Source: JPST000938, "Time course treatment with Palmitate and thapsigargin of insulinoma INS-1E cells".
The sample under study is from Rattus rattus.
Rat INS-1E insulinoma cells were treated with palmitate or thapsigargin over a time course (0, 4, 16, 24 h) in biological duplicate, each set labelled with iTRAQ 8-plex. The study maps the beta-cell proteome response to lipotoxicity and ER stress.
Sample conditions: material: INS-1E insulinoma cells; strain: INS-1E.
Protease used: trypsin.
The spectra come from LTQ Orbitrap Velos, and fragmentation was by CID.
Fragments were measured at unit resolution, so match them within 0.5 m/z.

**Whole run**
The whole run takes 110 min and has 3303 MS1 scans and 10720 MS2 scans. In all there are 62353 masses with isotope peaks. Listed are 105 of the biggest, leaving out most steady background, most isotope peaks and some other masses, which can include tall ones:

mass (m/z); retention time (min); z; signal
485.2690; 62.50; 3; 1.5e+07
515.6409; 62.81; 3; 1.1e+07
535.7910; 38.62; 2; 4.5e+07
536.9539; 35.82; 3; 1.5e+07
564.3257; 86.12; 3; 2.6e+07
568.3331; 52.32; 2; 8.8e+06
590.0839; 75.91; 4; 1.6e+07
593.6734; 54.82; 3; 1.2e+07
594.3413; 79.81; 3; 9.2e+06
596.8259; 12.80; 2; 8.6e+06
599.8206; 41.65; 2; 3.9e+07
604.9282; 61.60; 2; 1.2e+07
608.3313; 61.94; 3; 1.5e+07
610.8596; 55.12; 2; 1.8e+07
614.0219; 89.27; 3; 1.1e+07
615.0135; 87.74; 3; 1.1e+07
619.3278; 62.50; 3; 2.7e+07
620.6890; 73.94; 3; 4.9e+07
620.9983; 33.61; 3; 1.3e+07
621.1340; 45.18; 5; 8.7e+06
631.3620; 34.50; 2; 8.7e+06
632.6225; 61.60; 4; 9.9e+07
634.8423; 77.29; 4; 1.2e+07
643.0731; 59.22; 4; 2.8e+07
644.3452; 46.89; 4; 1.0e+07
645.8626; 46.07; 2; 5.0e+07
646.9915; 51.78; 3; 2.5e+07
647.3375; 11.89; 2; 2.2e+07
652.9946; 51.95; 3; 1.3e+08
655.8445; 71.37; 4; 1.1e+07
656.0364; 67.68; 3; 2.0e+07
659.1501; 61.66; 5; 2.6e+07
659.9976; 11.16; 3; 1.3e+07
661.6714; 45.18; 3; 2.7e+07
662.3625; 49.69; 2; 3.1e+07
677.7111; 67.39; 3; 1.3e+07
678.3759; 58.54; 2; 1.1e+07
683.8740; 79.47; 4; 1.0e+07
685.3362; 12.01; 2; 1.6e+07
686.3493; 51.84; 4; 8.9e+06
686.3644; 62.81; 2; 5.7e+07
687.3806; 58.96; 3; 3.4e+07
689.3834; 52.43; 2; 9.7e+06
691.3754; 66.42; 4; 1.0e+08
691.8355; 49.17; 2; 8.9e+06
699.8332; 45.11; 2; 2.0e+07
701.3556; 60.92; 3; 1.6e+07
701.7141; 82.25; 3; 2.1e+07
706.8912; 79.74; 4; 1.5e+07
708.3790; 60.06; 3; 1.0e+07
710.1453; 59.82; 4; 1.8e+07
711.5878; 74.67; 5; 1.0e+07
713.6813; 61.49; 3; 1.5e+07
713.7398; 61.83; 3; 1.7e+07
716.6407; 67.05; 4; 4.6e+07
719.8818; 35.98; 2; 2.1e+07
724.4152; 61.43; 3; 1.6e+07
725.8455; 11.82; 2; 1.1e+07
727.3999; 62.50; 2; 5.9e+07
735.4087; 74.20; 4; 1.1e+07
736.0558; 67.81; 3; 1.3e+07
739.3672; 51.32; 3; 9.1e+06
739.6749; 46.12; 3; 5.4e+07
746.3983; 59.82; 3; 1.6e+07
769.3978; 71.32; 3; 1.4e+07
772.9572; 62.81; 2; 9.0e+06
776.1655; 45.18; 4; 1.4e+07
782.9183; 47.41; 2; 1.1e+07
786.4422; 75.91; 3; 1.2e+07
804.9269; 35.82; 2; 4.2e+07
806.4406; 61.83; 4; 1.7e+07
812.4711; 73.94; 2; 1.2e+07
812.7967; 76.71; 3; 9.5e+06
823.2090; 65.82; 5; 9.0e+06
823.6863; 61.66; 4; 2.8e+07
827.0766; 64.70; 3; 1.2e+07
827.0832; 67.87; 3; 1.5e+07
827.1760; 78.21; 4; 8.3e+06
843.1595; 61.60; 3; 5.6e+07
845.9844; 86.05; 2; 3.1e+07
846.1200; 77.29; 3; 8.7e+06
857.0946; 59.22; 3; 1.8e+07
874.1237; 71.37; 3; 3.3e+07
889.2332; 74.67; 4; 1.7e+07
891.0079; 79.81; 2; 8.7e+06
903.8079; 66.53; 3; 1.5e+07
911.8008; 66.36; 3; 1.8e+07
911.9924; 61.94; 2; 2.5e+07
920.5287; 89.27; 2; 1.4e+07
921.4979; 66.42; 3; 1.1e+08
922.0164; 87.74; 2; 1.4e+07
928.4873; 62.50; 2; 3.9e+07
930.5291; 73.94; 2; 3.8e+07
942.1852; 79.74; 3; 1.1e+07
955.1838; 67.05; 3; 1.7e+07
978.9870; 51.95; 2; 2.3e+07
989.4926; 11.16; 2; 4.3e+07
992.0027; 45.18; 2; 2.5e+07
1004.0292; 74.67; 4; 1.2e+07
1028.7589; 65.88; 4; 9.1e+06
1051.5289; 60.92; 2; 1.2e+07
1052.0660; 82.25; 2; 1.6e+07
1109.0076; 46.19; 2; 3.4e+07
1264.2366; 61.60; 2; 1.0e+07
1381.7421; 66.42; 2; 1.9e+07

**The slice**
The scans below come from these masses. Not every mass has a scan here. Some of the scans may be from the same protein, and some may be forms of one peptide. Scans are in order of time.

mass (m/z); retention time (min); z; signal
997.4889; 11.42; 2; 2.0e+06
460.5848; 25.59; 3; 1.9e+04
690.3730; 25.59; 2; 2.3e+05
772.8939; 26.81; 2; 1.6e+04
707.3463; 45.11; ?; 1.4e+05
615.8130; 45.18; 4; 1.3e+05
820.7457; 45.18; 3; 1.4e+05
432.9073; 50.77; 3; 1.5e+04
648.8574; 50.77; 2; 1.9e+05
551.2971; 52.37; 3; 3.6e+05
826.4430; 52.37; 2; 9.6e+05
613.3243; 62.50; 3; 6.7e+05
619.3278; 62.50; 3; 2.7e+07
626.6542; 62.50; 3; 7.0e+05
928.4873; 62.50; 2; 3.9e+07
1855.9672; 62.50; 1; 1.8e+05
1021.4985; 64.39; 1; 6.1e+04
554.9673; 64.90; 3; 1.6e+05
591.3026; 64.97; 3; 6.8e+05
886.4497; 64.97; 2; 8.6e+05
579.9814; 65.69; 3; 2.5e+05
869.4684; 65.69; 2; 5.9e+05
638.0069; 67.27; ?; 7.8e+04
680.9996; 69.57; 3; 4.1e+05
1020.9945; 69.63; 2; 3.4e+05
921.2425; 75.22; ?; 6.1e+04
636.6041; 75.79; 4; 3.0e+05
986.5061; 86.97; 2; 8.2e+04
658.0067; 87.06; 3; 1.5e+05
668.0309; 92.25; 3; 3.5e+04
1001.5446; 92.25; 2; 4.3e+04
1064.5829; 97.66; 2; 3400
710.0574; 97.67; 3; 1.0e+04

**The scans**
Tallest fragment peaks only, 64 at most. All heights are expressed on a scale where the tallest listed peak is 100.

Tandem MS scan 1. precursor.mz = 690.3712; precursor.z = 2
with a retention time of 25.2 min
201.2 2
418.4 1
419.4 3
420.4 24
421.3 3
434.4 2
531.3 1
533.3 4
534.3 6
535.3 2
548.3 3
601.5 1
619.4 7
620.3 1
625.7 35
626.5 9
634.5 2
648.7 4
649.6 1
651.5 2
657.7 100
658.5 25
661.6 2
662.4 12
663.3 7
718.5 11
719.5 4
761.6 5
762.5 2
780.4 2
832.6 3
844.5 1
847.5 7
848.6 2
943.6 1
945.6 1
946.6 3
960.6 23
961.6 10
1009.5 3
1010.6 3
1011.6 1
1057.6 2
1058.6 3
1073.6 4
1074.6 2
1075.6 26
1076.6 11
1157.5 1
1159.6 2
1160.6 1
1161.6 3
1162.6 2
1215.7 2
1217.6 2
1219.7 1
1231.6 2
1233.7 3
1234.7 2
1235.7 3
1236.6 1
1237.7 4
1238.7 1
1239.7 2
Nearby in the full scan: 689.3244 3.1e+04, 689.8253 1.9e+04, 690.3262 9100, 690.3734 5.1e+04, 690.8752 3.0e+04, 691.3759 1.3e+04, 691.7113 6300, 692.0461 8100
Ions assigned: {"y4": 434.4, "y5 +N": 548.3, "y6 +A": 619.4, "y7 +V": 718.5, "y8 +E": 847.5, "y9 +L": 960.6, "b1 +[iTRAQ8plex]-D": 420.4, "b2 +L": 533.3, "b3 +E": 662.4, "b4 +V": 761.6, "b5 +A": 832.6, "b6 +N": 946.6, "b1 13C": 421.3, "y6 13C": 620.3, "y7 13C": 719.5, "b4 13C": 762.5, "y8 13C": 848.6, "y9 13C": 961.6}
Matches:
1) [iTRAQ8plex]-DLEVANSTAR [0.99]
Protein: Integrator complex subunit 1 (Ints1, F1M8D7, Rattus norvegicus)

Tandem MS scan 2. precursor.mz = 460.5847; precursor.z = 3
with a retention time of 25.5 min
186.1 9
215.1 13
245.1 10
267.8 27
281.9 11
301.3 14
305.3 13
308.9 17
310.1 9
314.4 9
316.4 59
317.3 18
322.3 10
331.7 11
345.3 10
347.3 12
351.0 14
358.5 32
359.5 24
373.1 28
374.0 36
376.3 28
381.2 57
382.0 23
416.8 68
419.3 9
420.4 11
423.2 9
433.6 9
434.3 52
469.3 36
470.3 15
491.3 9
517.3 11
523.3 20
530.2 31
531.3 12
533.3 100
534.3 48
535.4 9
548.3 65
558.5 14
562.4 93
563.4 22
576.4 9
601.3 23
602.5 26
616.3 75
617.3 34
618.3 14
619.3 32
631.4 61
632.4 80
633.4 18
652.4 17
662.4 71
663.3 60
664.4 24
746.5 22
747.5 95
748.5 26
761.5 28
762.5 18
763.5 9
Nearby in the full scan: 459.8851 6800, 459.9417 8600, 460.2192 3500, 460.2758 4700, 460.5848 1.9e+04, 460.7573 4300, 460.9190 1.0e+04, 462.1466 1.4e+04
The same neutral mass as scan 1, at another charge and at about the same time. Shared peaks include scan 1's b2, b3, b4, y4, y5 and y6.
Ions assigned: {"y3 +TAR": 347.3, "y4 +S": 434.3, "y5 +N": 548.3, "y6 +A": 619.3, "b2 +[iTRAQ8plex]-DL": 533.3, "b3 +E": 662.4, "b4 +V": 761.5, "b5 2+ +A": 416.8, "b7 2+ +NS": 517.3, "b2 13C": 534.3}
Matches:
1) [iTRAQ8plex]-DLEVANSTAR [0.99]
Protein: Integrator complex subunit 1 (Ints1, F1M8D7, Rattus norvegicus)

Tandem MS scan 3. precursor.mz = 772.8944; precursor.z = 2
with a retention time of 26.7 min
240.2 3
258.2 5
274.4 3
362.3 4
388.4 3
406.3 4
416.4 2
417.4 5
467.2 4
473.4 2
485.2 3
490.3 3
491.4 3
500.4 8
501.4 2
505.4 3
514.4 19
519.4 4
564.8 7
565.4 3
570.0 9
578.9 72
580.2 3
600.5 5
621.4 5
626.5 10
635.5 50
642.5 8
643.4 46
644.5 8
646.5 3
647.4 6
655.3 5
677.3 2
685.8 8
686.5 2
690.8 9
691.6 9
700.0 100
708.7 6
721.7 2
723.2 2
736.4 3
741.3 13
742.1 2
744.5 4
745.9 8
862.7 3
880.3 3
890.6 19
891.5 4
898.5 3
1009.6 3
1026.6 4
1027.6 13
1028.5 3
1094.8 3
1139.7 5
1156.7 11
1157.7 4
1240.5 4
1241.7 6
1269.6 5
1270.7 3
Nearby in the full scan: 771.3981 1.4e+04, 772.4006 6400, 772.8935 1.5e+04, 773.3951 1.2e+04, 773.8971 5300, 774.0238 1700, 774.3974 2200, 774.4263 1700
Ions assigned: {"y5": 655.3, "y7 +NE": 898.5, "y8 +Q": 1026.6, "b1 +[iTRAQ8plex]-T": 406.3, "b2 +L": 519.4, "b3 +Q": 647.4, "b5 +NE": 890.6, "b6 +H": 1027.6, "b7 +E": 1156.7, "b7 2+": 578.9, "b8 +L": 1269.6, "b8 2+": 635.5, "b9 2+ +E": 700.0, "y2-H2O": 258.2, "b4-NH3": 744.5, "b6-H2O": 1009.6, "b8-H2O 2+": 626.5, "a2": 491.4, "a8": 1241.7, "b7-H2O 2+ or y9 2+": 570.0, "b5 13C": 891.5, "b6 13C": 1028.5, "b7 13C": 1157.7, "b8 13C": 1270.7}
Matches:
1) [iTRAQ8plex]-TLQNEHELEQ [0.99]
Protein: Zinc finger and BTB domain containing 49 (Zbtb49, A0ABK0LVM7, Rattus norvegicus)

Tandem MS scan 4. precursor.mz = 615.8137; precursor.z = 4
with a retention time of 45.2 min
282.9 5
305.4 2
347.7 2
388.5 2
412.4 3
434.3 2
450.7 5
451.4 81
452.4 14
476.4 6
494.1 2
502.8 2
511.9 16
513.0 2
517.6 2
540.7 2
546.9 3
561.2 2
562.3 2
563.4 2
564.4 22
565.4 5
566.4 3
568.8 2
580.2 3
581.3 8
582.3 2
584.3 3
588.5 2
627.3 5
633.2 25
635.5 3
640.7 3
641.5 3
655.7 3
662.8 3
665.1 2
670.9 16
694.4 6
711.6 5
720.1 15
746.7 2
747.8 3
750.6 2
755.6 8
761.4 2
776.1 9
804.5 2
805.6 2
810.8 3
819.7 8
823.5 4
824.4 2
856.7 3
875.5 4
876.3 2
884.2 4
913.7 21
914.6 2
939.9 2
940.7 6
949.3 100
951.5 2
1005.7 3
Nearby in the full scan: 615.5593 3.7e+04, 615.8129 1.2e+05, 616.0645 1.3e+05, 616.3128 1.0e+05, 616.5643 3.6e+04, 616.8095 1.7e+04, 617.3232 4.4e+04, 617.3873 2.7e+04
Ions assigned: {"y1 +K[iTRAQ8plex]": 451.4, "y2 +L": 564.4, "y3 +A": 635.5, "y4 +D": 750.6, "y8 2+": 662.8, "y9 2+ +N": 720.1, "y10 2+ +A": 755.6, "y11 2+ +Q": 819.7, "y12 2+ +E": 884.2, "b2 +[iTRAQ8plex]-M[Oxidation]E": 581.3, "b3 +L": 694.4, "b4 +E": 823.5, "b5 +Q": 951.5, "b6 2+ +A": 511.9, "b8 2+ +NE": 633.2, "b10 2+ +RE": 776.1, "b12 2+ +C[Carbamidomethyl]D": 913.7, "b13 2+ +A": 949.3, "y1-NH3": 434.3, "y2 13C": 565.4, "b2 13C": 582.3, "b4 13C": 824.4}
Matches:
1) [iTRAQ8plex]-M[Oxidation]ELEQANEREC[Carbamidomethyl]DALK[iTRAQ8plex] [0.99]
Protein: Chromodomain Y-like protein (Cdyl, Q6AYK9, Rattus norvegicus)

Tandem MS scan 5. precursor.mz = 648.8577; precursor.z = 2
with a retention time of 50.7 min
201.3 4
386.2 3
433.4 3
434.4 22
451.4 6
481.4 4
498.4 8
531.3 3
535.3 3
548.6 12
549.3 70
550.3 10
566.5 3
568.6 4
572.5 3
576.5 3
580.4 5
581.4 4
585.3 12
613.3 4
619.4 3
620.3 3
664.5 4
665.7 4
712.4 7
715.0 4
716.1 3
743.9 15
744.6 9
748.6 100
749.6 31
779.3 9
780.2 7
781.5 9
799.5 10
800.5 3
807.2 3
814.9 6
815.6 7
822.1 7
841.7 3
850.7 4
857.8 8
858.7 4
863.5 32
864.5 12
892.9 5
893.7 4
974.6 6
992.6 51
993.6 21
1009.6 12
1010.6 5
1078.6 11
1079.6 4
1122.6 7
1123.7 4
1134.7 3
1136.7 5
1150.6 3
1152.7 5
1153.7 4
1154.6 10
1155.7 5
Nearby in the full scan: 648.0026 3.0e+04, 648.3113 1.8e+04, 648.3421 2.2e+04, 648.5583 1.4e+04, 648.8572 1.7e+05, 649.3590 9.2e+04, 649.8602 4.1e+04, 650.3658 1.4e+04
Ions assigned: {"y4": 498.4, "y5 +S": 585.3, "y6 +Y": 748.6, "y7 +D": 863.5, "b1 +[iTRAQ8plex]-E": 434.4, "b2 +D": 549.3, "b3 +Y": 712.4, "b4 +S": 799.5, "b6 +PL": 1009.6, "b7 +I": 1122.6, "y4-NH3": 481.4, "b2-H2O": 531.3, "b4-H2O": 781.5, "b2 13C": 550.3, "y6 13C": 749.6, "b4 13C": 800.5, "y7 13C": 864.5, "b6 13C": 1010.6, "b7 13C": 1123.7}
Matches:
1) [iTRAQ8plex]-EDYSPLIR [0.99]
Protein: Ubiquitin-protein ligase E3A (Ube3a, A0ABK0L068, Rattus norvegicus)

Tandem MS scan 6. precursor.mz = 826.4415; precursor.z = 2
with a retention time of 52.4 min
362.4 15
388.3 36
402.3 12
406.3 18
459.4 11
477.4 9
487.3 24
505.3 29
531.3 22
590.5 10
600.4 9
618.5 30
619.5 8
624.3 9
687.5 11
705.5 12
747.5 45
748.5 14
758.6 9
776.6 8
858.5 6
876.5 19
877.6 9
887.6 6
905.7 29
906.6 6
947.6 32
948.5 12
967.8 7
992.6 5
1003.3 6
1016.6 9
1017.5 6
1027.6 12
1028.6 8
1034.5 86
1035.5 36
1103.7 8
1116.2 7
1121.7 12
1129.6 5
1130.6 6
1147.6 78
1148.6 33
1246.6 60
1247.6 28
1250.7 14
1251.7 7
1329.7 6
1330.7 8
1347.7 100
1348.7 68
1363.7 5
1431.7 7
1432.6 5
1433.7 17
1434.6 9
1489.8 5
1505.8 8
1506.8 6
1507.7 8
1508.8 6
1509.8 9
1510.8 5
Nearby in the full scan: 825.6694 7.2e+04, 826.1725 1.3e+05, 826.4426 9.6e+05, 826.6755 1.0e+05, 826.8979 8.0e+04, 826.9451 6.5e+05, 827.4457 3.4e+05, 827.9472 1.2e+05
Ions assigned: {"y3 +LNR": 402.3, "y4 +E": 531.3, "y6 +SE": 747.5, "y7 +E": 876.5, "y8 +A": 947.6, "y9 +S": 1034.5, "y10 +L": 1147.6, "y11 +V": 1246.6, "b1 +[iTRAQ8plex]-T": 406.3, "b2 +V": 505.3, "b3 +L": 618.5, "b4 +S": 705.5, "b5 +A": 776.6, "b6 +E": 905.7, "b7 +S": 992.6, "b8 +E": 1121.7, "b9 +E": 1250.7, "b10 +L": 1363.7, "y7-H2O": 858.5, "y9-H2O": 1016.6, "y10-H2O": 1129.6, "y10-NH3": 1130.6, "b2-H2O": 487.3, "b3-H2O": 600.4, "b4-H2O": 687.5, "b5-H2O": 758.6, "b6-H2O": 887.6, "b8-H2O": 1103.7, "a2": 477.4, "a3": 590.5, "b3 13C": 619.5, "y6 13C": 748.5, "y7 13C": 877.6, "b6 13C": 906.6, "y8 13C": 948.5, "y9 13C": 1035.5, "y10 13C": 1148.6, "y11 13C": 1247.6, "b9 13C": 1251.7}
Matches:
1) [iTRAQ8plex]-TVLSAESEELNR [0.99]
Protein: Mediator of RNA polymerase II transcription subunit 23 (Med23, Q5EB59, Rattus norvegicus)

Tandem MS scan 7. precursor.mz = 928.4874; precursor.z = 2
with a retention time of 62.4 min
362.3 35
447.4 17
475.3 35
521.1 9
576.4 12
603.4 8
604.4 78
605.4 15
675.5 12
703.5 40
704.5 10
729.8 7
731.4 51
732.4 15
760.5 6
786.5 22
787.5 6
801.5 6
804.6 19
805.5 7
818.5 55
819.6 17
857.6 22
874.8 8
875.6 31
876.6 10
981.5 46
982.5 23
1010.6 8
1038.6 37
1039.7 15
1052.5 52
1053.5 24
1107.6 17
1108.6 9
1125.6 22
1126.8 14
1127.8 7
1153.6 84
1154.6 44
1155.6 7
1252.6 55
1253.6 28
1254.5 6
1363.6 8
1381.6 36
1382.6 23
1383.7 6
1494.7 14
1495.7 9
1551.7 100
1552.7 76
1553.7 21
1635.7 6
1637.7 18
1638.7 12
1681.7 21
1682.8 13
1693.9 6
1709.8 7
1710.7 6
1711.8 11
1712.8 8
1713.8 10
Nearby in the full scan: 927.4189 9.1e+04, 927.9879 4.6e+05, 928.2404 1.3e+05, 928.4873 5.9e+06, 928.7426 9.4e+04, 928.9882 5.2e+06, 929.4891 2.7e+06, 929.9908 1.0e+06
Ions assigned: {"y5": 521.1, "y7 +PL": 731.4, "y8 +S": 818.5, "y9 +Y": 981.5, "y10 +A": 1052.5, "y11 +T": 1153.6, "y12 +V": 1252.6, "y13 +E": 1381.6, "y14 +L": 1494.7, "b1 +[iTRAQ8plex]-G": 362.3, "b2 +L": 475.3, "b3 +E": 604.4, "b4 +V": 703.5, "b5 +T": 804.6, "b6 +A": 875.6, "b7 +Y": 1038.6, "b8 +S": 1125.6, "b14": 1681.7, "y8-NH3": 801.5, "y13-H2O": 1363.6, "b5-H2O": 786.5, "b6-H2O": 857.6, "b8-H2O": 1107.6, "a2": 447.4, "a3": 576.4, "a4": 675.5, "a7": 1010.6, "b3 13C": 605.4, "b4 13C": 704.5, "y7 13C": 732.4, "b5-H2O 13C": 787.5, "b5 13C": 805.5, "y8 13C": 819.6, "b6 13C": 876.6, "y9 13C": 982.5, "b7 13C": 1039.7, "y10 13C": 1053.5, "b8-H2O 13C": 1108.6, "b8 13C": 1126.8, "y11 13C": 1154.6, "y12 13C": 1253.6, "y13 13C": 1382.6, "y14 13C": 1495.7, "b14 13C": 1682.8}
Matches:
1) [iTRAQ8plex]-GLEVTAYSPLGSSDR [0.99]
Protein: Aldo-keto reductase family 1 member A1 (Akr1a1, P51635, Rattus norvegicus)

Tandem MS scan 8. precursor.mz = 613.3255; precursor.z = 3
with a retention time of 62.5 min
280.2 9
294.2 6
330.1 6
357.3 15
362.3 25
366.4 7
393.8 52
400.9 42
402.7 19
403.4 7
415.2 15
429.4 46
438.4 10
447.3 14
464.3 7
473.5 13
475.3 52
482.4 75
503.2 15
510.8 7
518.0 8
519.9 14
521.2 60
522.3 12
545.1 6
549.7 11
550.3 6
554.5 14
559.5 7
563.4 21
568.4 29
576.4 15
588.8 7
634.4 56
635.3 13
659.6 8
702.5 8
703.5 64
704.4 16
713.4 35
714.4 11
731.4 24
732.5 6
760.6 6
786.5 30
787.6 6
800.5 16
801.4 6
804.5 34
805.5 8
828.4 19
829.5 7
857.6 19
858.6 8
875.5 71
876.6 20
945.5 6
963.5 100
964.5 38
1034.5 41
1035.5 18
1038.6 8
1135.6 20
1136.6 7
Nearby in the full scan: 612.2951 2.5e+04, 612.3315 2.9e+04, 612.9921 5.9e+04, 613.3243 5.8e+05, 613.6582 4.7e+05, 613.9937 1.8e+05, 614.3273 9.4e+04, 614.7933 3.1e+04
Against scan 7, the neutral mass is about 18.01 Da lighter. The peaks in common include that scan's b1, b2, b4, b5, b6, b7, y5 and y7. Moved by the same mass: that scan's y8 to 800.5, y9 to 963.5, y10 to 1034.5, y11 to 1135.6.
Ions assigned: {"y4": 464.3, "y5 +G": 521.2, "y6 +L": 634.4, "y7 +P": 731.4, "y7 2+": 366.4, "y8 +S[Dehydrated]": 800.5, "y8 2+": 400.9, "y9 +Y": 963.5, "y9 2+": 482.4, "y10 +A": 1034.5, "y10 2+": 518.0, "y11 +T": 1135.6, "y11 2+": 568.4, "b1 +[iTRAQ8plex]-G": 362.3, "b2 +L": 475.3, "b4 +EV": 703.5, "b5 +T": 804.5, "b6 +A": 875.5, "b7 +Y": 1038.6, "b7 2+": 519.9, "b8 2+ +S[Dehydrated]": 554.5, "b10 2+ +PL": 659.6, "y5-H2O": 503.2, "y7-H2O 2+": 357.3, "y9-H2O": 945.5, "y9-H2O 2+": 473.5, "y11-H2O 2+": 559.5, "b5-H2O": 786.5, "b6-H2O": 857.6, "b7-H2O 2+": 510.8, "a2": 447.3, "a3": 576.4, "y5 13C": 522.3, "y6 13C": 635.3, "b4 13C": 704.4, "y7 13C": 732.5, "b5-H2O 13C": 787.6, "y8 13C": 801.4, "b5 13C": 805.5, "b6-H2O 13C": 858.6, "b6 13C": 876.6, "y9 13C": 964.5, "y10 13C": 1035.5, "y11 13C": 1136.6}
Matches:
1) [iTRAQ8plex]-GLEVTAYS[Dehydrated]PLGSSDR [0.70]
Protein: Aldo-keto reductase family 1 member A1 (Akr1a1, P51635, Rattus norvegicus), if the peptide is right

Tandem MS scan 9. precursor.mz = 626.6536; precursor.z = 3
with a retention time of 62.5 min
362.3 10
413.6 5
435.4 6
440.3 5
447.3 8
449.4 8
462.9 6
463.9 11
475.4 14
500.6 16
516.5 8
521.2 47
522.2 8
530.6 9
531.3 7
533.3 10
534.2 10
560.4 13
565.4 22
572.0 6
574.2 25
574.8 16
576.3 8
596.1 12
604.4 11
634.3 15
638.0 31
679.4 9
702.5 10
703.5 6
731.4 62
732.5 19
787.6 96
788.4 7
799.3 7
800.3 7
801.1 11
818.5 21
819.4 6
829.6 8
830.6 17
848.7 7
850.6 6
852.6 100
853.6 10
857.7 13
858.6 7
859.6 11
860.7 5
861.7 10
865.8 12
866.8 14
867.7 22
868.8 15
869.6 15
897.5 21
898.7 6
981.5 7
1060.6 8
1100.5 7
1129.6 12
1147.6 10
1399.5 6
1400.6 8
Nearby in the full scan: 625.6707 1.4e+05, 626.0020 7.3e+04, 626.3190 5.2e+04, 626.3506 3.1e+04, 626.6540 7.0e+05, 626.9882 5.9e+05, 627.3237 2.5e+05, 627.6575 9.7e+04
Ions assigned: nothing assigned
Matches: none found

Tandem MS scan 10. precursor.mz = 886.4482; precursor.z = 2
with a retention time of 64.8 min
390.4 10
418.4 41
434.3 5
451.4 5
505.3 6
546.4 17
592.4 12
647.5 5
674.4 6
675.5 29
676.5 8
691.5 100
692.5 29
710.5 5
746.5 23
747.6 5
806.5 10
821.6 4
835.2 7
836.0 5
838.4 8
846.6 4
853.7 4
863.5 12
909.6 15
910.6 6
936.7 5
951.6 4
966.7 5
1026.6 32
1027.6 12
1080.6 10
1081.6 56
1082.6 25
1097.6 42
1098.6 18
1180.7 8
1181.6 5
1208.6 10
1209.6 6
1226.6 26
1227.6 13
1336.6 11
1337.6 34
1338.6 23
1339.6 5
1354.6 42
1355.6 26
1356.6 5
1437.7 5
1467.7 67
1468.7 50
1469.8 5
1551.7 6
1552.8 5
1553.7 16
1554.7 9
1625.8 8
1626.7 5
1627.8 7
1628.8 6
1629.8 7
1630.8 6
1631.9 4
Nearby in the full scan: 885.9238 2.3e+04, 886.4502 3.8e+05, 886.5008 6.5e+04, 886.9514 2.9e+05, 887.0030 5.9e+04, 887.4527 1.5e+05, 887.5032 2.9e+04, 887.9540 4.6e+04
Ions assigned: {"y4": 505.3, "y5 +S": 592.4, "y6 +V": 691.5, "y7 +D": 806.5, "y8 +G": 863.5, "y9 +Y": 1026.6, "y10 +A": 1097.6, "y11 +E": 1226.6, "y12 +Q": 1354.6, "b1 +[iTRAQ8plex]-I": 418.4, "b2 +Q": 546.4, "b3 +E": 675.5, "b4 +A": 746.5, "b5 +Y": 909.6, "b6 +G": 966.7, "b7 +D": 1081.6, "b8 +V": 1180.7, "b11 +SGL": 1437.7, "y6-NH3": 674.4, "y8-NH3": 846.6, "y10-NH3": 1080.6, "y11-H2O": 1208.6, "y12-H2O": 1336.6, "a1": 390.4, "a3": 647.5, "b3 13C": 676.5, "y6 13C": 692.5, "b4 13C": 747.6, "b5 13C": 910.6, "y9 13C": 1027.6, "b7 13C": 1082.6, "y10 13C": 1098.6, "b8 13C": 1181.6, "y11 13C": 1227.6, "y12 13C": 1355.6}
Matches:
1) [iTRAQ8plex]-IQEAYGDVSGLC[Carbamidomethyl]R [0.99]
Protein: Plasma membrane calcium-transporting ATPase 3 (Atp2b3, Q64568, Rattus norvegicus)

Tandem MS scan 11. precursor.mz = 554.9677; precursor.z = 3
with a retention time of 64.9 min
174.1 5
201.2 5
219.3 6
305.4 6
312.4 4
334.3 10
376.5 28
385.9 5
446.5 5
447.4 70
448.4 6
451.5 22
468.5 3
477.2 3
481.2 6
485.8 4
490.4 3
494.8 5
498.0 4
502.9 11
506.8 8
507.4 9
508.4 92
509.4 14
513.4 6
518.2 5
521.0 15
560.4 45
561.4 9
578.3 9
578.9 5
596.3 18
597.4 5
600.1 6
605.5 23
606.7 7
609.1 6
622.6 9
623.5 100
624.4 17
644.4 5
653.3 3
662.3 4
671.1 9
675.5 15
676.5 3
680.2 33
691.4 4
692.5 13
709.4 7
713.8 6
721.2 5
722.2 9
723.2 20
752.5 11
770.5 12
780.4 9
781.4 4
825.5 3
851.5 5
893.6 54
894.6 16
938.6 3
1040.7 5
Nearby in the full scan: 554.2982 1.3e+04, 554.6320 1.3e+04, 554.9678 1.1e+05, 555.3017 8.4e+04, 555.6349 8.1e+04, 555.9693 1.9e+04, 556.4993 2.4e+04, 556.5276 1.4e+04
Ions assigned: {"y1 +K[iTRAQ8plex]": 451.5, "y2 +G": 508.4, "y3 +D": 623.5, "y3 2+": 312.4, "y4 +F": 770.5, "y4 2+": 385.9, "y5 2+ +W[Dioxidation]": 494.8, "y7 2+ +ID": 609.1, "y8 2+ +A": 644.4, "b1 +[iTRAQ8plex]-A": 376.5, "b3 +AI": 560.4, "b4 +D": 675.5, "b5 +W[Dioxidation]": 893.6, "b6 +F": 1040.7, "b6 2+": 521.0, "b7 2+ +D": 578.3, "y3-H2O": 605.5, "y4-H2O": 752.5, "b2 or b5 2+": 447.4, "y2 13C": 509.4, "b3 13C": 561.4, "y3 13C": 624.4, "b4 13C": 676.5, "b5 13C": 894.6}
Matches:
1) [iTRAQ8plex]-AAIDW[Dioxidation]FDGK[iTRAQ8plex] [0.90]
Protein: TATA-box binding protein associated factor 15 (Taf15, B2RYG5, Rattus norvegicus)

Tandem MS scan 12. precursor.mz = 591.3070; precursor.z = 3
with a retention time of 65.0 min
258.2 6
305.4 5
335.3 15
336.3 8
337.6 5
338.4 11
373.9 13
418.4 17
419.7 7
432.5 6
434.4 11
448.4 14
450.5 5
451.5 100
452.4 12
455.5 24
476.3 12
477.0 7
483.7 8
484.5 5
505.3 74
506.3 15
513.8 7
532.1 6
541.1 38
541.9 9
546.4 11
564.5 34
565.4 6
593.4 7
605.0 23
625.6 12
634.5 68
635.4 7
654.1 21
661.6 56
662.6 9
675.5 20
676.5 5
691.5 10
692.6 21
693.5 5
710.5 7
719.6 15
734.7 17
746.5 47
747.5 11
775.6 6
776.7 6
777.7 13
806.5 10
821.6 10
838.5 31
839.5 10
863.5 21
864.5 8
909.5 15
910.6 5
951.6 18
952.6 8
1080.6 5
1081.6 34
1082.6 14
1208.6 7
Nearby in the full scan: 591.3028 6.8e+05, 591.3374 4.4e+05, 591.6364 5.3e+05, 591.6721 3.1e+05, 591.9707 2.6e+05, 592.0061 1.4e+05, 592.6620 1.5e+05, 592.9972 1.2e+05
Same neutral mass as scan 10, at another charge and at about the same time. The peaks in common include scan 10's b3, b4, b5, b7, y4, y6, y7 and y8.
Ions assigned: {"y2 +C[Carbamidomethyl]R": 335.3, "y3 +L": 448.4, "y4 +G": 505.3, "y6 +VS": 691.5, "y7 +D": 806.5, "y8 +G": 863.5, "y8 2+": 432.5, "y9 2+ +Y": 513.8, "b1 +[iTRAQ8plex]-I": 418.4, "b2 +Q": 546.4, "b3 +E": 675.5, "b4 +A": 746.5, "b4 2+": 373.9, "b5 +Y": 909.5, "b5 2+": 455.5, "b7 +GD": 1081.6, "b9 2+ +VS": 634.5, "b11 2+ +GL": 719.6, "y10-NH3": 1080.6, "y11-H2O": 1208.6, "y11-H2O 2+": 605.0, "b9-H2O 2+": 625.6, "b10-H2O 2+": 654.1, "b11-H2O 2+": 710.5, "y4 13C": 506.3, "b3 13C": 676.5, "b4 13C": 747.5, "y8 13C": 864.5, "b5 13C": 910.6, "b7 13C": 1082.6}
Matches:
1) [iTRAQ8plex]-IQEAYGDVSGLC[Carbamidomethyl]R [0.90]
Protein: Plasma membrane calcium-transporting ATPase 3 (Atp2b3, Q64568, Rattus norvegicus)

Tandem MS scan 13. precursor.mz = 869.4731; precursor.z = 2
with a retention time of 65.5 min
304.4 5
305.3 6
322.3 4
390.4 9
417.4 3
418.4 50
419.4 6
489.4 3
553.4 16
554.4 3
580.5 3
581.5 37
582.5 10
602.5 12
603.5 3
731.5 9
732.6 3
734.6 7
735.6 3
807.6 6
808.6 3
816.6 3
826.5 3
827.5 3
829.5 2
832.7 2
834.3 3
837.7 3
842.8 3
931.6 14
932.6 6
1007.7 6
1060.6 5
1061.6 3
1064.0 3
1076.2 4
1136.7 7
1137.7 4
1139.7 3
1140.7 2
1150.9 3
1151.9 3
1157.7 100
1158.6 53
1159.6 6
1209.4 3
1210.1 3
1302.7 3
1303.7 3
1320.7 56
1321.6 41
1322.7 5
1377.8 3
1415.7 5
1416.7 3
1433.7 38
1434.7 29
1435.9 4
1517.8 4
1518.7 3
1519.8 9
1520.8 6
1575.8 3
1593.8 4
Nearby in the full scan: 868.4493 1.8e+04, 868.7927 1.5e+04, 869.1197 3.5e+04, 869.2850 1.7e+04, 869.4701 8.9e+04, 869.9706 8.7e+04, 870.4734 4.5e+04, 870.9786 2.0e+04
Ions assigned: {"y5": 489.4, "y6 +I": 602.5, "y7 +E": 731.5, "y9 +AE": 931.6, "y10 +E": 1060.6, "y11 +P": 1157.7, "y12 +Y": 1320.7, "b1 +[iTRAQ8plex]-L": 418.4, "b2 +Y": 581.5, "b4 +PE": 807.6, "b6 +AE": 1007.7, "b7 +E": 1136.7, "b10 +IGA": 1377.8, "y11-H2O": 1139.7, "y12-H2O": 1302.7, "a1": 390.4, "a2": 553.4, "b1 13C": 419.4, "b2 13C": 582.5, "y6 13C": 603.5, "y7 13C": 732.6, "b4 13C": 808.6, "y9 13C": 932.6, "y10 13C": 1061.6, "b7 13C": 1137.7, "y11 13C": 1158.6, "y12 13C": 1321.6}
Matches:
1) [iTRAQ8plex]-LYPEAEEIGASVR [0.90]
Protein: RUN and FYVE domain containing 2 (Rufy2, A0A0G2K4D6, Rattus norvegicus)

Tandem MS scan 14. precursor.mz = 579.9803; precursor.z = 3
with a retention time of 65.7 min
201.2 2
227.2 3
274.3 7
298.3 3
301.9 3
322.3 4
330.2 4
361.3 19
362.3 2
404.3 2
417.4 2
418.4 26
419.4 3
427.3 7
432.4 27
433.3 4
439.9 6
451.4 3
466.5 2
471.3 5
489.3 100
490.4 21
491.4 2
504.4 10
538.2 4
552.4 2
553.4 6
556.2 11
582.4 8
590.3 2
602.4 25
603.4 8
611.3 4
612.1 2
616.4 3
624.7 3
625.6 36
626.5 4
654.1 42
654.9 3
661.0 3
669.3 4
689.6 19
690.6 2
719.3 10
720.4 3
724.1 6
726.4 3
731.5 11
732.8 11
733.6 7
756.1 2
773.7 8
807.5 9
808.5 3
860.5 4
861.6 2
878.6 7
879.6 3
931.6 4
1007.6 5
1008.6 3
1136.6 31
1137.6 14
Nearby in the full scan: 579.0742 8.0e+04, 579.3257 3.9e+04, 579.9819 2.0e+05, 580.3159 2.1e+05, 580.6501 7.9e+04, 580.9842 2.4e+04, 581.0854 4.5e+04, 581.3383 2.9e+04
Same neutral mass as scan 13, at another charge and at about the same time. Recurring here: scan 13's b1, b4, b6, b7, y5, y6, y7 and y9.
Ions assigned: {"y2 +VR": 274.3, "y3 +S": 361.3, "y4 +A": 432.4, "y5 +G": 489.3, "y6 +I": 602.4, "y6 2+": 301.9, "y7 +E": 731.5, "y9 +AE": 931.6, "y9 2+": 466.5, "y12 2+ +YPE": 661.0, "b1 +[iTRAQ8plex]-L": 418.4, "b4 +YPE": 807.5, "b5 +A": 878.6, "b6 +E": 1007.6, "b6 2+": 504.4, "b7 +E": 1136.6, "b8 2+ +I": 625.6, "b9 2+ +G": 654.1, "b10 2+ +A": 689.6, "b11 2+ +S": 732.8, "y5-H2O": 471.3, "b8-H2O 2+": 616.4, "b12-H2O 2+": 773.7, "a2": 553.4, "y3 13C": 362.3, "b1 13C": 419.4, "y4 13C": 433.3, "y5 13C": 490.4, "y6 13C": 603.4, "b4 13C": 808.5, "b5 13C": 879.6, "b6 13C": 1008.6, "b7 13C": 1137.6}
Matches:
1) [iTRAQ8plex]-LYPEAEEIGASVR [0.99]
Protein: RUN and FYVE domain containing 2 (Rufy2, A0A0G2K4D6, Rattus norvegicus)

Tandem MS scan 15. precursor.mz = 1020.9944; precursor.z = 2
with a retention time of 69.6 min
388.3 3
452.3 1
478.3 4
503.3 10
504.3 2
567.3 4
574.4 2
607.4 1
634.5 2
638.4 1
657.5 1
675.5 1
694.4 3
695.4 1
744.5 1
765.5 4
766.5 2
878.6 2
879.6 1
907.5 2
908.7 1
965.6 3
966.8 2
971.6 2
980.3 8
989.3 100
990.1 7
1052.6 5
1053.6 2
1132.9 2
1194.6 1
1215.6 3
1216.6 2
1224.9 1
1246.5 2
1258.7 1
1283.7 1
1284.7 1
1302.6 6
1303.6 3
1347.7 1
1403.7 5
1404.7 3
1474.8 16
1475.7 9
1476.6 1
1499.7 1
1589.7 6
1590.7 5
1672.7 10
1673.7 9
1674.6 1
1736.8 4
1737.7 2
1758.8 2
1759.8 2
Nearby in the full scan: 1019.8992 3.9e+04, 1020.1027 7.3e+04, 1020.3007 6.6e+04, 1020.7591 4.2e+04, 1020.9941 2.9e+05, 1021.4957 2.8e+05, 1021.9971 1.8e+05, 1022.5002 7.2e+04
Ions assigned: {"y4": 478.3, "y6 +SE": 694.4, "y7 +A": 765.5, "y9 +SI": 965.6, "y10 +S": 1052.6, "y11 +Y": 1215.6, "y12 +S": 1302.6, "y13 +T": 1403.7, "y14 +A": 1474.8, "y15 +D": 1589.7, "b1 +[iTRAQ8plex]-M[Oxidation]": 452.3, "b2 +D": 567.3, "b6": 989.3, "b10": 1347.7, "y6 13C": 695.4, "y7 13C": 766.5, "y9 13C": 966.8, "b6 13C": 990.1, "y10 13C": 1053.6, "y11 13C": 1216.6, "y12 13C": 1303.6, "y13 13C": 1404.7, "y14 13C": 1475.7, "y15 13C": 1590.7}
Matches:
1) [iTRAQ8plex]-M[Oxidation]DATSYSSIASEFGVR [0.99]
Protein: Protein disulfide-isomerase TMX3 (Tmx3, M0R402, Rattus norvegicus)

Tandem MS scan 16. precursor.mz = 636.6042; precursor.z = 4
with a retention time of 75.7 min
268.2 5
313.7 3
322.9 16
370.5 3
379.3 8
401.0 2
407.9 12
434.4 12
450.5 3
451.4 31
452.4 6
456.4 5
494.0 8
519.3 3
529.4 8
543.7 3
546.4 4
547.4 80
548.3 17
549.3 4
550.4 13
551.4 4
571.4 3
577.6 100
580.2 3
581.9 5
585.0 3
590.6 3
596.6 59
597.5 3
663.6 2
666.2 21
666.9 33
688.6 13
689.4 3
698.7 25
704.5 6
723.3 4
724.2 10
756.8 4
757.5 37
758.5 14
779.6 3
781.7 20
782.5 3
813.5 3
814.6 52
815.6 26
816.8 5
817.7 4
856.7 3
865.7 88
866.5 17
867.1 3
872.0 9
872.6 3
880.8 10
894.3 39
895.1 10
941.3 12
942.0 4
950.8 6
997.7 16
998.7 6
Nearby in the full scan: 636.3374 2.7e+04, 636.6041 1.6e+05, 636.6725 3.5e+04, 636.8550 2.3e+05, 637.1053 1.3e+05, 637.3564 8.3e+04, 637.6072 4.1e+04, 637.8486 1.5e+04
Ions assigned: {"y1 +K[iTRAQ8plex]": 451.4, "y2 +V": 550.4, "y3 +L": 663.6, "y6 2+ +ADH": 494.0, "y9 2+ +M[Oxidation]EL": 688.6, "y10 2+ +A": 724.2, "y11 2+ +D": 781.7, "y13 2+ +PA": 865.7, "y13 3+": 577.6, "y14 2+ +G": 894.3, "y14 3+": 596.6, "y15 2+ +L": 950.8, "y16 3+ +P": 666.9, "b2 +[iTRAQ8plex]-EL": 547.4, "b3 2+ +P": 322.9, "b4 +L": 757.5, "b5 +G": 814.6, "b5 2+": 407.9, "b9 2+": 585.0, "b12 2+ +M[Oxidation]EL": 779.6, "b14 2+ +AD": 872.6, "b15 2+ +H": 941.3, "b16 2+ +L": 997.7, "b2-H2O": 529.4, "a2": 519.3, "b1 or y1-NH3": 434.4, "y1 13C": 452.4, "b2 13C": 548.3, "y2 13C": 551.4, "b4 13C": 758.5, "b5 13C": 815.6}
Matches:
1) [iTRAQ8plex]-ELPLGPADAM[Oxidation]ELADHLVK[iTRAQ8plex] [0.99]
Protein: Integrator complex subunit 1 (Ints1, F1M8D7, Rattus norvegicus)

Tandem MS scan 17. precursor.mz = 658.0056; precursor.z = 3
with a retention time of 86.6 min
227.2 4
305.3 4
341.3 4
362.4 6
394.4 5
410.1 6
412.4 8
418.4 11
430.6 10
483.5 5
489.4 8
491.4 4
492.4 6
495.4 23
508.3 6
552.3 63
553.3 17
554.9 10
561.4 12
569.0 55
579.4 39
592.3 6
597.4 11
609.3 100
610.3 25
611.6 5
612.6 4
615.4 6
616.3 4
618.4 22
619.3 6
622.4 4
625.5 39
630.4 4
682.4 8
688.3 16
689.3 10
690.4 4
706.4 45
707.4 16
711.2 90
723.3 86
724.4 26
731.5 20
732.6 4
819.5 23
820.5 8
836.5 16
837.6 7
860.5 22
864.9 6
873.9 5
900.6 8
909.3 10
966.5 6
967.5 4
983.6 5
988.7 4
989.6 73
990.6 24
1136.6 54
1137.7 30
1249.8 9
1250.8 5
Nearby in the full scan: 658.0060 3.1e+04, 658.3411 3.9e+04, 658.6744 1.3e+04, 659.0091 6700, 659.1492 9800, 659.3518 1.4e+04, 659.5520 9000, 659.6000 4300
Ions assigned: {"y2 +AH": 227.2, "y3 +N": 341.3, "y5 +PN": 552.3, "y6 +G": 609.3, "y6 2+": 305.3, "y7 +N": 723.3, "y7 2+": 362.4, "y8 +I": 836.5, "y9 +F": 983.6, "y9 2+": 492.4, "b2 +[iTRAQ8plex]-LA": 489.4, "b3 +E": 618.4, "b4 +L": 731.5, "b5 +E": 860.5, "b6 +E": 989.6, "b6 2+": 495.4, "b7 +F": 1136.6, "b7 2+": 569.0, "b8 +I": 1249.8, "b8 2+": 625.5, "b9 2+ +N": 682.4, "b10 2+ +G": 711.2, "b14 2+": 909.3, "y6-NH3": 592.3, "b1 or y8 2+": 418.4, "y5 13C": 553.3, "y6 13C": 610.3, "b3 13C": 619.3, "y7 13C": 724.4, "b4 13C": 732.6, "y8 13C": 837.6, "b6 13C": 990.6, "b7 13C": 1137.7, "b8 13C": 1250.8}
Matches:
1) [iTRAQ8plex]-LAELEEFINGPNNAH [0.99]
Protein: Clathrin heavy chain 1 (Cltc, P11442, Rattus norvegicus)

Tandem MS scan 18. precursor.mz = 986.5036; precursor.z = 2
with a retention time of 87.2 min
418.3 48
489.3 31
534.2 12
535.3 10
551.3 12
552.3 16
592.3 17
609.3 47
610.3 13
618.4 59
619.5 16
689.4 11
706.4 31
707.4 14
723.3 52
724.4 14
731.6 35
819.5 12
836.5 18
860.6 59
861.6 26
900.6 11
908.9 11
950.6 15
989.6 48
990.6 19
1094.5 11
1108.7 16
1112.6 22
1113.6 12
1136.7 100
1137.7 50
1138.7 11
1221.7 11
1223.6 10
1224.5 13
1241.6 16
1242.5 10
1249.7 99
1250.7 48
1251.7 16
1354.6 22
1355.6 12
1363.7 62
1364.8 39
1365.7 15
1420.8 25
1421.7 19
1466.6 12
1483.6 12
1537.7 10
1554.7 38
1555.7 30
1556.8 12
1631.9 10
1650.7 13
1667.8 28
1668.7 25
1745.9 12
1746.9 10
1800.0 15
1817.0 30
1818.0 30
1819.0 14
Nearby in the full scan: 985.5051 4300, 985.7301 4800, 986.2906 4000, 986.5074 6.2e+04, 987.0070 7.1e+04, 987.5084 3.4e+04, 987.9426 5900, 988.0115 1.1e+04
The same neutral mass as scan 17, at another charge. Recurring here: that scan's b5, b6, b7, b8, y5, y6, y7 and y8.
Ions assigned: {"y5": 552.3, "y6 +G": 609.3, "y7 +N": 723.3, "y8 +I": 836.5, "y10 +EF": 1112.6, "y11 +E": 1241.6, "y12 +L": 1354.6, "y13 +E": 1483.6, "y14 +A": 1554.7, "b1 +[iTRAQ8plex]-L": 418.3, "b2 +A": 489.3, "b3 +E": 618.4, "b4 +L": 731.6, "b5 +E": 860.6, "b6 +E": 989.6, "b7 +F": 1136.7, "b8 +I": 1249.7, "b9 +N": 1363.7, "b10 +G": 1420.8, "b12 +PN": 1631.9, "b13 +N": 1745.9, "b14 +A": 1817.0, "y5-H2O": 534.2, "y6-NH3": 592.3, "y7-NH3": 706.4, "y8-NH3": 819.5, "y10-H2O": 1094.5, "y11-H2O": 1223.6, "y11-NH3": 1224.5, "y13-NH3": 1466.6, "y14-NH3": 1537.7, "b14-NH3": 1800.0, "a8": 1221.7, "y6 13C": 610.3, "b3 13C": 619.5, "y7-NH3 13C": 707.4, "y7 13C": 724.4, "b5 13C": 861.6, "b6 13C": 990.6, "y10 13C": 1113.6, "b7 13C": 1137.7, "y11 13C": 1242.5, "b8 13C": 1250.7, "y12 13C": 1355.6, "b9 13C": 1364.8, "b10 13C": 1421.7, "y14 13C": 1555.7, "b13 13C": 1746.9, "b14 13C": 1818.0}
Matches:
1) [iTRAQ8plex]-LAELEEFINGPNNAH [0.99]
Protein: Clathrin heavy chain 1 (Cltc, P11442, Rattus norvegicus)

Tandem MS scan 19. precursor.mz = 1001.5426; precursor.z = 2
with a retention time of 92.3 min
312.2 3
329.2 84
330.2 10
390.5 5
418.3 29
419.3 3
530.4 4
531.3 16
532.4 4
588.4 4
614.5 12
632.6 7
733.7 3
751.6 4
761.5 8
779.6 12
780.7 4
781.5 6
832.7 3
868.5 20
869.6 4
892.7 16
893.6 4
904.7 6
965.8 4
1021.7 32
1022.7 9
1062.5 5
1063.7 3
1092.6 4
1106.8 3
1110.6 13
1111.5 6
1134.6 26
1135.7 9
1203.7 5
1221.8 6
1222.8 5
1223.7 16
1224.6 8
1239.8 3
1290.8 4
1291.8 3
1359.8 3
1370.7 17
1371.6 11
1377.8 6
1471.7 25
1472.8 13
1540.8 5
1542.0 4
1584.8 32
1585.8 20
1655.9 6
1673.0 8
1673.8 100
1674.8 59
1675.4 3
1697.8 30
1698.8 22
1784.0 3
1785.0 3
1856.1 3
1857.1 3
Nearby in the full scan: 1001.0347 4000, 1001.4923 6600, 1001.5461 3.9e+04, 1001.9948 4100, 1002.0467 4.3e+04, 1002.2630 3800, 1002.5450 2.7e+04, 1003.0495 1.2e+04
Ions assigned: {"y3 +PGR": 329.2, "y7": 781.5, "y8 +S": 868.5, "y10 +EI": 1110.6, "y11 +L": 1223.7, "y12 +F": 1370.7, "y13 +T": 1471.7, "y14 +L": 1584.8, "b1 +[iTRAQ8plex]-L": 418.3, "b2 +L": 531.3, "b3 +T": 632.6, "b4 +F": 779.6, "b5 +L": 892.7, "b6 +E": 1021.7, "b7 +I": 1134.6, "b8 +S": 1221.8, "b12": 1673.8, "y3-NH3": 312.2, "y10-H2O": 1092.6, "b3-H2O": 614.5, "b4-H2O": 761.5, "b8-H2O": 1203.7, "b9-H2O": 1290.8, "b10-H2O": 1377.8, "b11-H2O": 1540.8, "b12-H2O": 1655.9, "a1": 390.5, "a4": 751.6, "a7": 1106.8, "b1 13C": 419.3, "b2 13C": 532.4, "b4 13C": 780.7, "y8 13C": 869.6, "b5 13C": 893.6, "b6 13C": 1022.7, "y10 13C": 1111.5, "b7 13C": 1135.7, "b8 13C": 1222.8, "y11 13C": 1224.6, "b9-H2O 13C": 1291.8, "y12 13C": 1371.6, "y13 13C": 1472.8, "b11-H2O 13C": 1542.0, "y14 13C": 1585.8, "b12 13C": 1674.8}
Matches:
1) [iTRAQ8plex]-LLTFLEISSSYDPGR [0.99]
Protein: VPS39 subunit of HOPS complex (Vps39, A0A0G2KA50, Rattus norvegicus)

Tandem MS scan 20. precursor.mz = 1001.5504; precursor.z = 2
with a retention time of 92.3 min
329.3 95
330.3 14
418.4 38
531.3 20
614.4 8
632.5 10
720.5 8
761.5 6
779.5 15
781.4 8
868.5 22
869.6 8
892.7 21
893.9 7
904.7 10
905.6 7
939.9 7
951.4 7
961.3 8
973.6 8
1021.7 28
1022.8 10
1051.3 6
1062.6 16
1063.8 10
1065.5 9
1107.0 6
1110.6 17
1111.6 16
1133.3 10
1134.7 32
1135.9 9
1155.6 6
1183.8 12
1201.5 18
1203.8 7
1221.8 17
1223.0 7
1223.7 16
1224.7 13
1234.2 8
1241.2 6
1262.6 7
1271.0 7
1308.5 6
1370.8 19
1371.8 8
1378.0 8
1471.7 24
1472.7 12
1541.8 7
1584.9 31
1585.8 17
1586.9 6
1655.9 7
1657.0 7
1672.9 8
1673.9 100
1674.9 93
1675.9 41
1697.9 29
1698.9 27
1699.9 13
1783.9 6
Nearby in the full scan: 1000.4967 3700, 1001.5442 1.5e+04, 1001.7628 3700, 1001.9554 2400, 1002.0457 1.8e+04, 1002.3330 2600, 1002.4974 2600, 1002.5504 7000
The same precursor as scan 19 and at about the same time. Recurring here: scan 19's y3, y7, y8, y10, y11, y12, y13 and y14.
Ions assigned: {"y3 +PGR": 329.3, "y7": 781.4, "y8 +S": 868.5, "y10 +EI": 1110.6, "y11 +L": 1223.7, "y12 +F": 1370.8, "y13 +T": 1471.7, "y14 +L": 1584.9, "b1 +[iTRAQ8plex]-L": 418.4, "b2 +L": 531.3, "b3 +T": 632.5, "b4 +F": 779.5, "b5 +L": 892.7, "b6 +E": 1021.7, "b7 +I": 1134.7, "b8 +S": 1221.8, "b12": 1673.9, "b3-H2O": 614.4, "b4-H2O": 761.5, "b8-H2O": 1203.8, "b10-H2O": 1378.0, "b12-H2O": 1655.9, "y8 13C": 869.6, "b5 13C": 893.9, "b6 13C": 1022.8, "b7 13C": 1135.9, "y11 13C": 1224.7, "y12 13C": 1371.8, "y13 13C": 1472.7, "y14 13C": 1585.8, "b12-H2O 13C": 1657.0, "b12 13C": 1674.9}
Matches:
1) [iTRAQ8plex]-LLTFLEISSSYDPGR [0.90]
Protein: VPS39 subunit of HOPS complex (Vps39, A0A0G2KA50, Rattus norvegicus)

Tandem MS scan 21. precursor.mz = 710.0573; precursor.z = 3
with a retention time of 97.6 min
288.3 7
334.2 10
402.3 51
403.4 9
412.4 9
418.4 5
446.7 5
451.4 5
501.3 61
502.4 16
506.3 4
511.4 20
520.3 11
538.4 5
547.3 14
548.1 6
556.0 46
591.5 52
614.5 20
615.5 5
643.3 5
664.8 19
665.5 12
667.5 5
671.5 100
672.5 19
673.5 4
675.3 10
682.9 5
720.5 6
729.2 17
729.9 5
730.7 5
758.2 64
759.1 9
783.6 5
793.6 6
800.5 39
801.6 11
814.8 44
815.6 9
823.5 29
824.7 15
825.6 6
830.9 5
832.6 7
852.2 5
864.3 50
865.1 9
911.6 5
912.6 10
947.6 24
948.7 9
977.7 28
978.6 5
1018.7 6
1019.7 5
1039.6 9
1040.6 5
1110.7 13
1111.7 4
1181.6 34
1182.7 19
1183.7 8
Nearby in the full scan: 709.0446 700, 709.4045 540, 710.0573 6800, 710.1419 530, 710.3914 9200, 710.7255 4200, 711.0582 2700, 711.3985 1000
Ions assigned: {"y2 +LR": 288.3, "y3 +N": 402.3, "y4 +V": 501.3, "y5 +L": 614.5, "y6 +G": 671.5, "y7 +E": 800.5, "y8 +F": 947.6, "y9 +A": 1018.7, "b1 +[iTRAQ8plex]-L": 418.4, "b2 +E": 547.3, "b4 +YI": 823.5, "b4 2+": 412.4, "b6 +SE": 1039.6, "b7 +A": 1110.7, "b7 2+": 556.0, "b8 +A": 1181.6, "b8 2+": 591.5, "b9 2+ +F": 664.8, "b10 2+ +E": 729.2, "b11 2+ +G": 758.2, "b12 2+ +L": 814.8, "b13 2+ +V": 864.3, "b15 2+ +NL": 977.7, "b10-H2O 2+": 720.5, "y3 13C": 403.4, "y4 13C": 502.4, "b2 13C": 548.1, "y5 13C": 615.5, "y6 13C": 672.5, "y7 13C": 801.6, "b4 13C": 824.7, "y8 13C": 948.7, "y9 13C": 1019.7, "b6 13C": 1040.6, "b7 13C": 1111.7, "b8 13C": 1182.7}
Matches:
1) [iTRAQ8plex]-LEYISEAAFEGLVNLR [0.99]
Protein: Leucine-rich repeat-containing protein 4B (Lrrc4b, P0CC10, Rattus norvegicus)

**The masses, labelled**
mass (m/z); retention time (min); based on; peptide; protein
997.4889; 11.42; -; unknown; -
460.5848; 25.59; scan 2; [iTRAQ8plex]-DLEVANSTAR; Ints1
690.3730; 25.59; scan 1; [iTRAQ8plex]-DLEVANSTAR; Ints1
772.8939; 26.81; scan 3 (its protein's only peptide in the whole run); [iTRAQ8plex]-TLQNEHELEQ; Zbtb49 (rests on one peptide)
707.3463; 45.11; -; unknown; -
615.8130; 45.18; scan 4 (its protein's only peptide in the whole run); [iTRAQ8plex]-M[Oxidation]ELEQANEREC[Carbamidomethyl]DALK[iTRAQ8plex]; Cdyl (rests on one peptide)
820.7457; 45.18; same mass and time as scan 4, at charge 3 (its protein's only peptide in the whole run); [iTRAQ8plex]-M[Oxidation]ELEQANEREC[Carbamidomethyl]DALK[iTRAQ8plex]; Cdyl (rests on one peptide)
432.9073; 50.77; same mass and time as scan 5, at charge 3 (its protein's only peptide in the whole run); [iTRAQ8plex]-EDYSPLIR; Ube3a (rests on one peptide)
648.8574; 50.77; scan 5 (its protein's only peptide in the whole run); [iTRAQ8plex]-EDYSPLIR; Ube3a (rests on one peptide)
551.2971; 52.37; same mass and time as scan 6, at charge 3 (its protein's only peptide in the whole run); [iTRAQ8plex]-TVLSAESEELNR; Med23 (rests on one peptide)
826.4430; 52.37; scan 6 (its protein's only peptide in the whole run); [iTRAQ8plex]-TVLSAESEELNR; Med23 (rests on one peptide)
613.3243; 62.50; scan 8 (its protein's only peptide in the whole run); [iTRAQ8plex]-GLEVTAYS[Dehydrated]PLGSSDR (uncertain); Akr1a1, if the peptide is right (rests on one peptide)
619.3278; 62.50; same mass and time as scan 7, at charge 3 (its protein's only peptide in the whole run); [iTRAQ8plex]-GLEVTAYSPLGSSDR; Akr1a1 (rests on one peptide)
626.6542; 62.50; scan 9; unknown; -
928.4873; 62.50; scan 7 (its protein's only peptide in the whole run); [iTRAQ8plex]-GLEVTAYSPLGSSDR; Akr1a1 (rests on one peptide)
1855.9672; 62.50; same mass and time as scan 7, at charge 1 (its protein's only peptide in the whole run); [iTRAQ8plex]-GLEVTAYSPLGSSDR; Akr1a1 (rests on one peptide)
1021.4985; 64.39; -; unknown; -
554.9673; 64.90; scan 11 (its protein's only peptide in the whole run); [iTRAQ8plex]-AAIDW[Dioxidation]FDGK[iTRAQ8plex]; Taf15 (rests on one peptide)
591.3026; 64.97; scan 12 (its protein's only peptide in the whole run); [iTRAQ8plex]-IQEAYGDVSGLC[Carbamidomethyl]R; Atp2b3 (rests on one peptide)
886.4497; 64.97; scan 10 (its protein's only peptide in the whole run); [iTRAQ8plex]-IQEAYGDVSGLC[Carbamidomethyl]R; Atp2b3 (rests on one peptide)
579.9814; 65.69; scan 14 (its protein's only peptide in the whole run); [iTRAQ8plex]-LYPEAEEIGASVR; Rufy2 (rests on one peptide)
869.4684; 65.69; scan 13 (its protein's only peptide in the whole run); [iTRAQ8plex]-LYPEAEEIGASVR; Rufy2 (rests on one peptide)
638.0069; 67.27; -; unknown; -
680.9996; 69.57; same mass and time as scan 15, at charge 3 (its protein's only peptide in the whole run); [iTRAQ8plex]-M[Oxidation]DATSYSSIASEFGVR; Tmx3 (rests on one peptide)
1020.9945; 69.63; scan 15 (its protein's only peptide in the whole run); [iTRAQ8plex]-M[Oxidation]DATSYSSIASEFGVR; Tmx3 (rests on one peptide)
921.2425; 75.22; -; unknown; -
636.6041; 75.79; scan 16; [iTRAQ8plex]-ELPLGPADAM[Oxidation]ELADHLVK[iTRAQ8plex]; Ints1
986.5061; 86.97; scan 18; [iTRAQ8plex]-LAELEEFINGPNNAH; Cltc
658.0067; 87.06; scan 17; [iTRAQ8plex]-LAELEEFINGPNNAH; Cltc
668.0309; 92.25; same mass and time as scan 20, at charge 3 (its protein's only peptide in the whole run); [iTRAQ8plex]-LLTFLEISSSYDPGR; Vps39 (rests on one peptide)
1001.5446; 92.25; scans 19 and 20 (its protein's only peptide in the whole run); [iTRAQ8plex]-LLTFLEISSSYDPGR; Vps39 (rests on one peptide)
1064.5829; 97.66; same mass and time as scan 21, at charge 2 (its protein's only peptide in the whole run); [iTRAQ8plex]-LEYISEAAFEGLVNLR; Lrrc4b (rests on one peptide)
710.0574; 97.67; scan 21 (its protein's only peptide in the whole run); [iTRAQ8plex]-LEYISEAAFEGLVNLR; Lrrc4b (rests on one peptide)

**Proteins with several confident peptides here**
- Scans 1, 2 and 16: 2 peptides of Integrator complex subunit 1 (Ints1, F1M8D7, Rattus norvegicus). These scans cover residues 693-710 and 1542-1551 of its 2221 residues.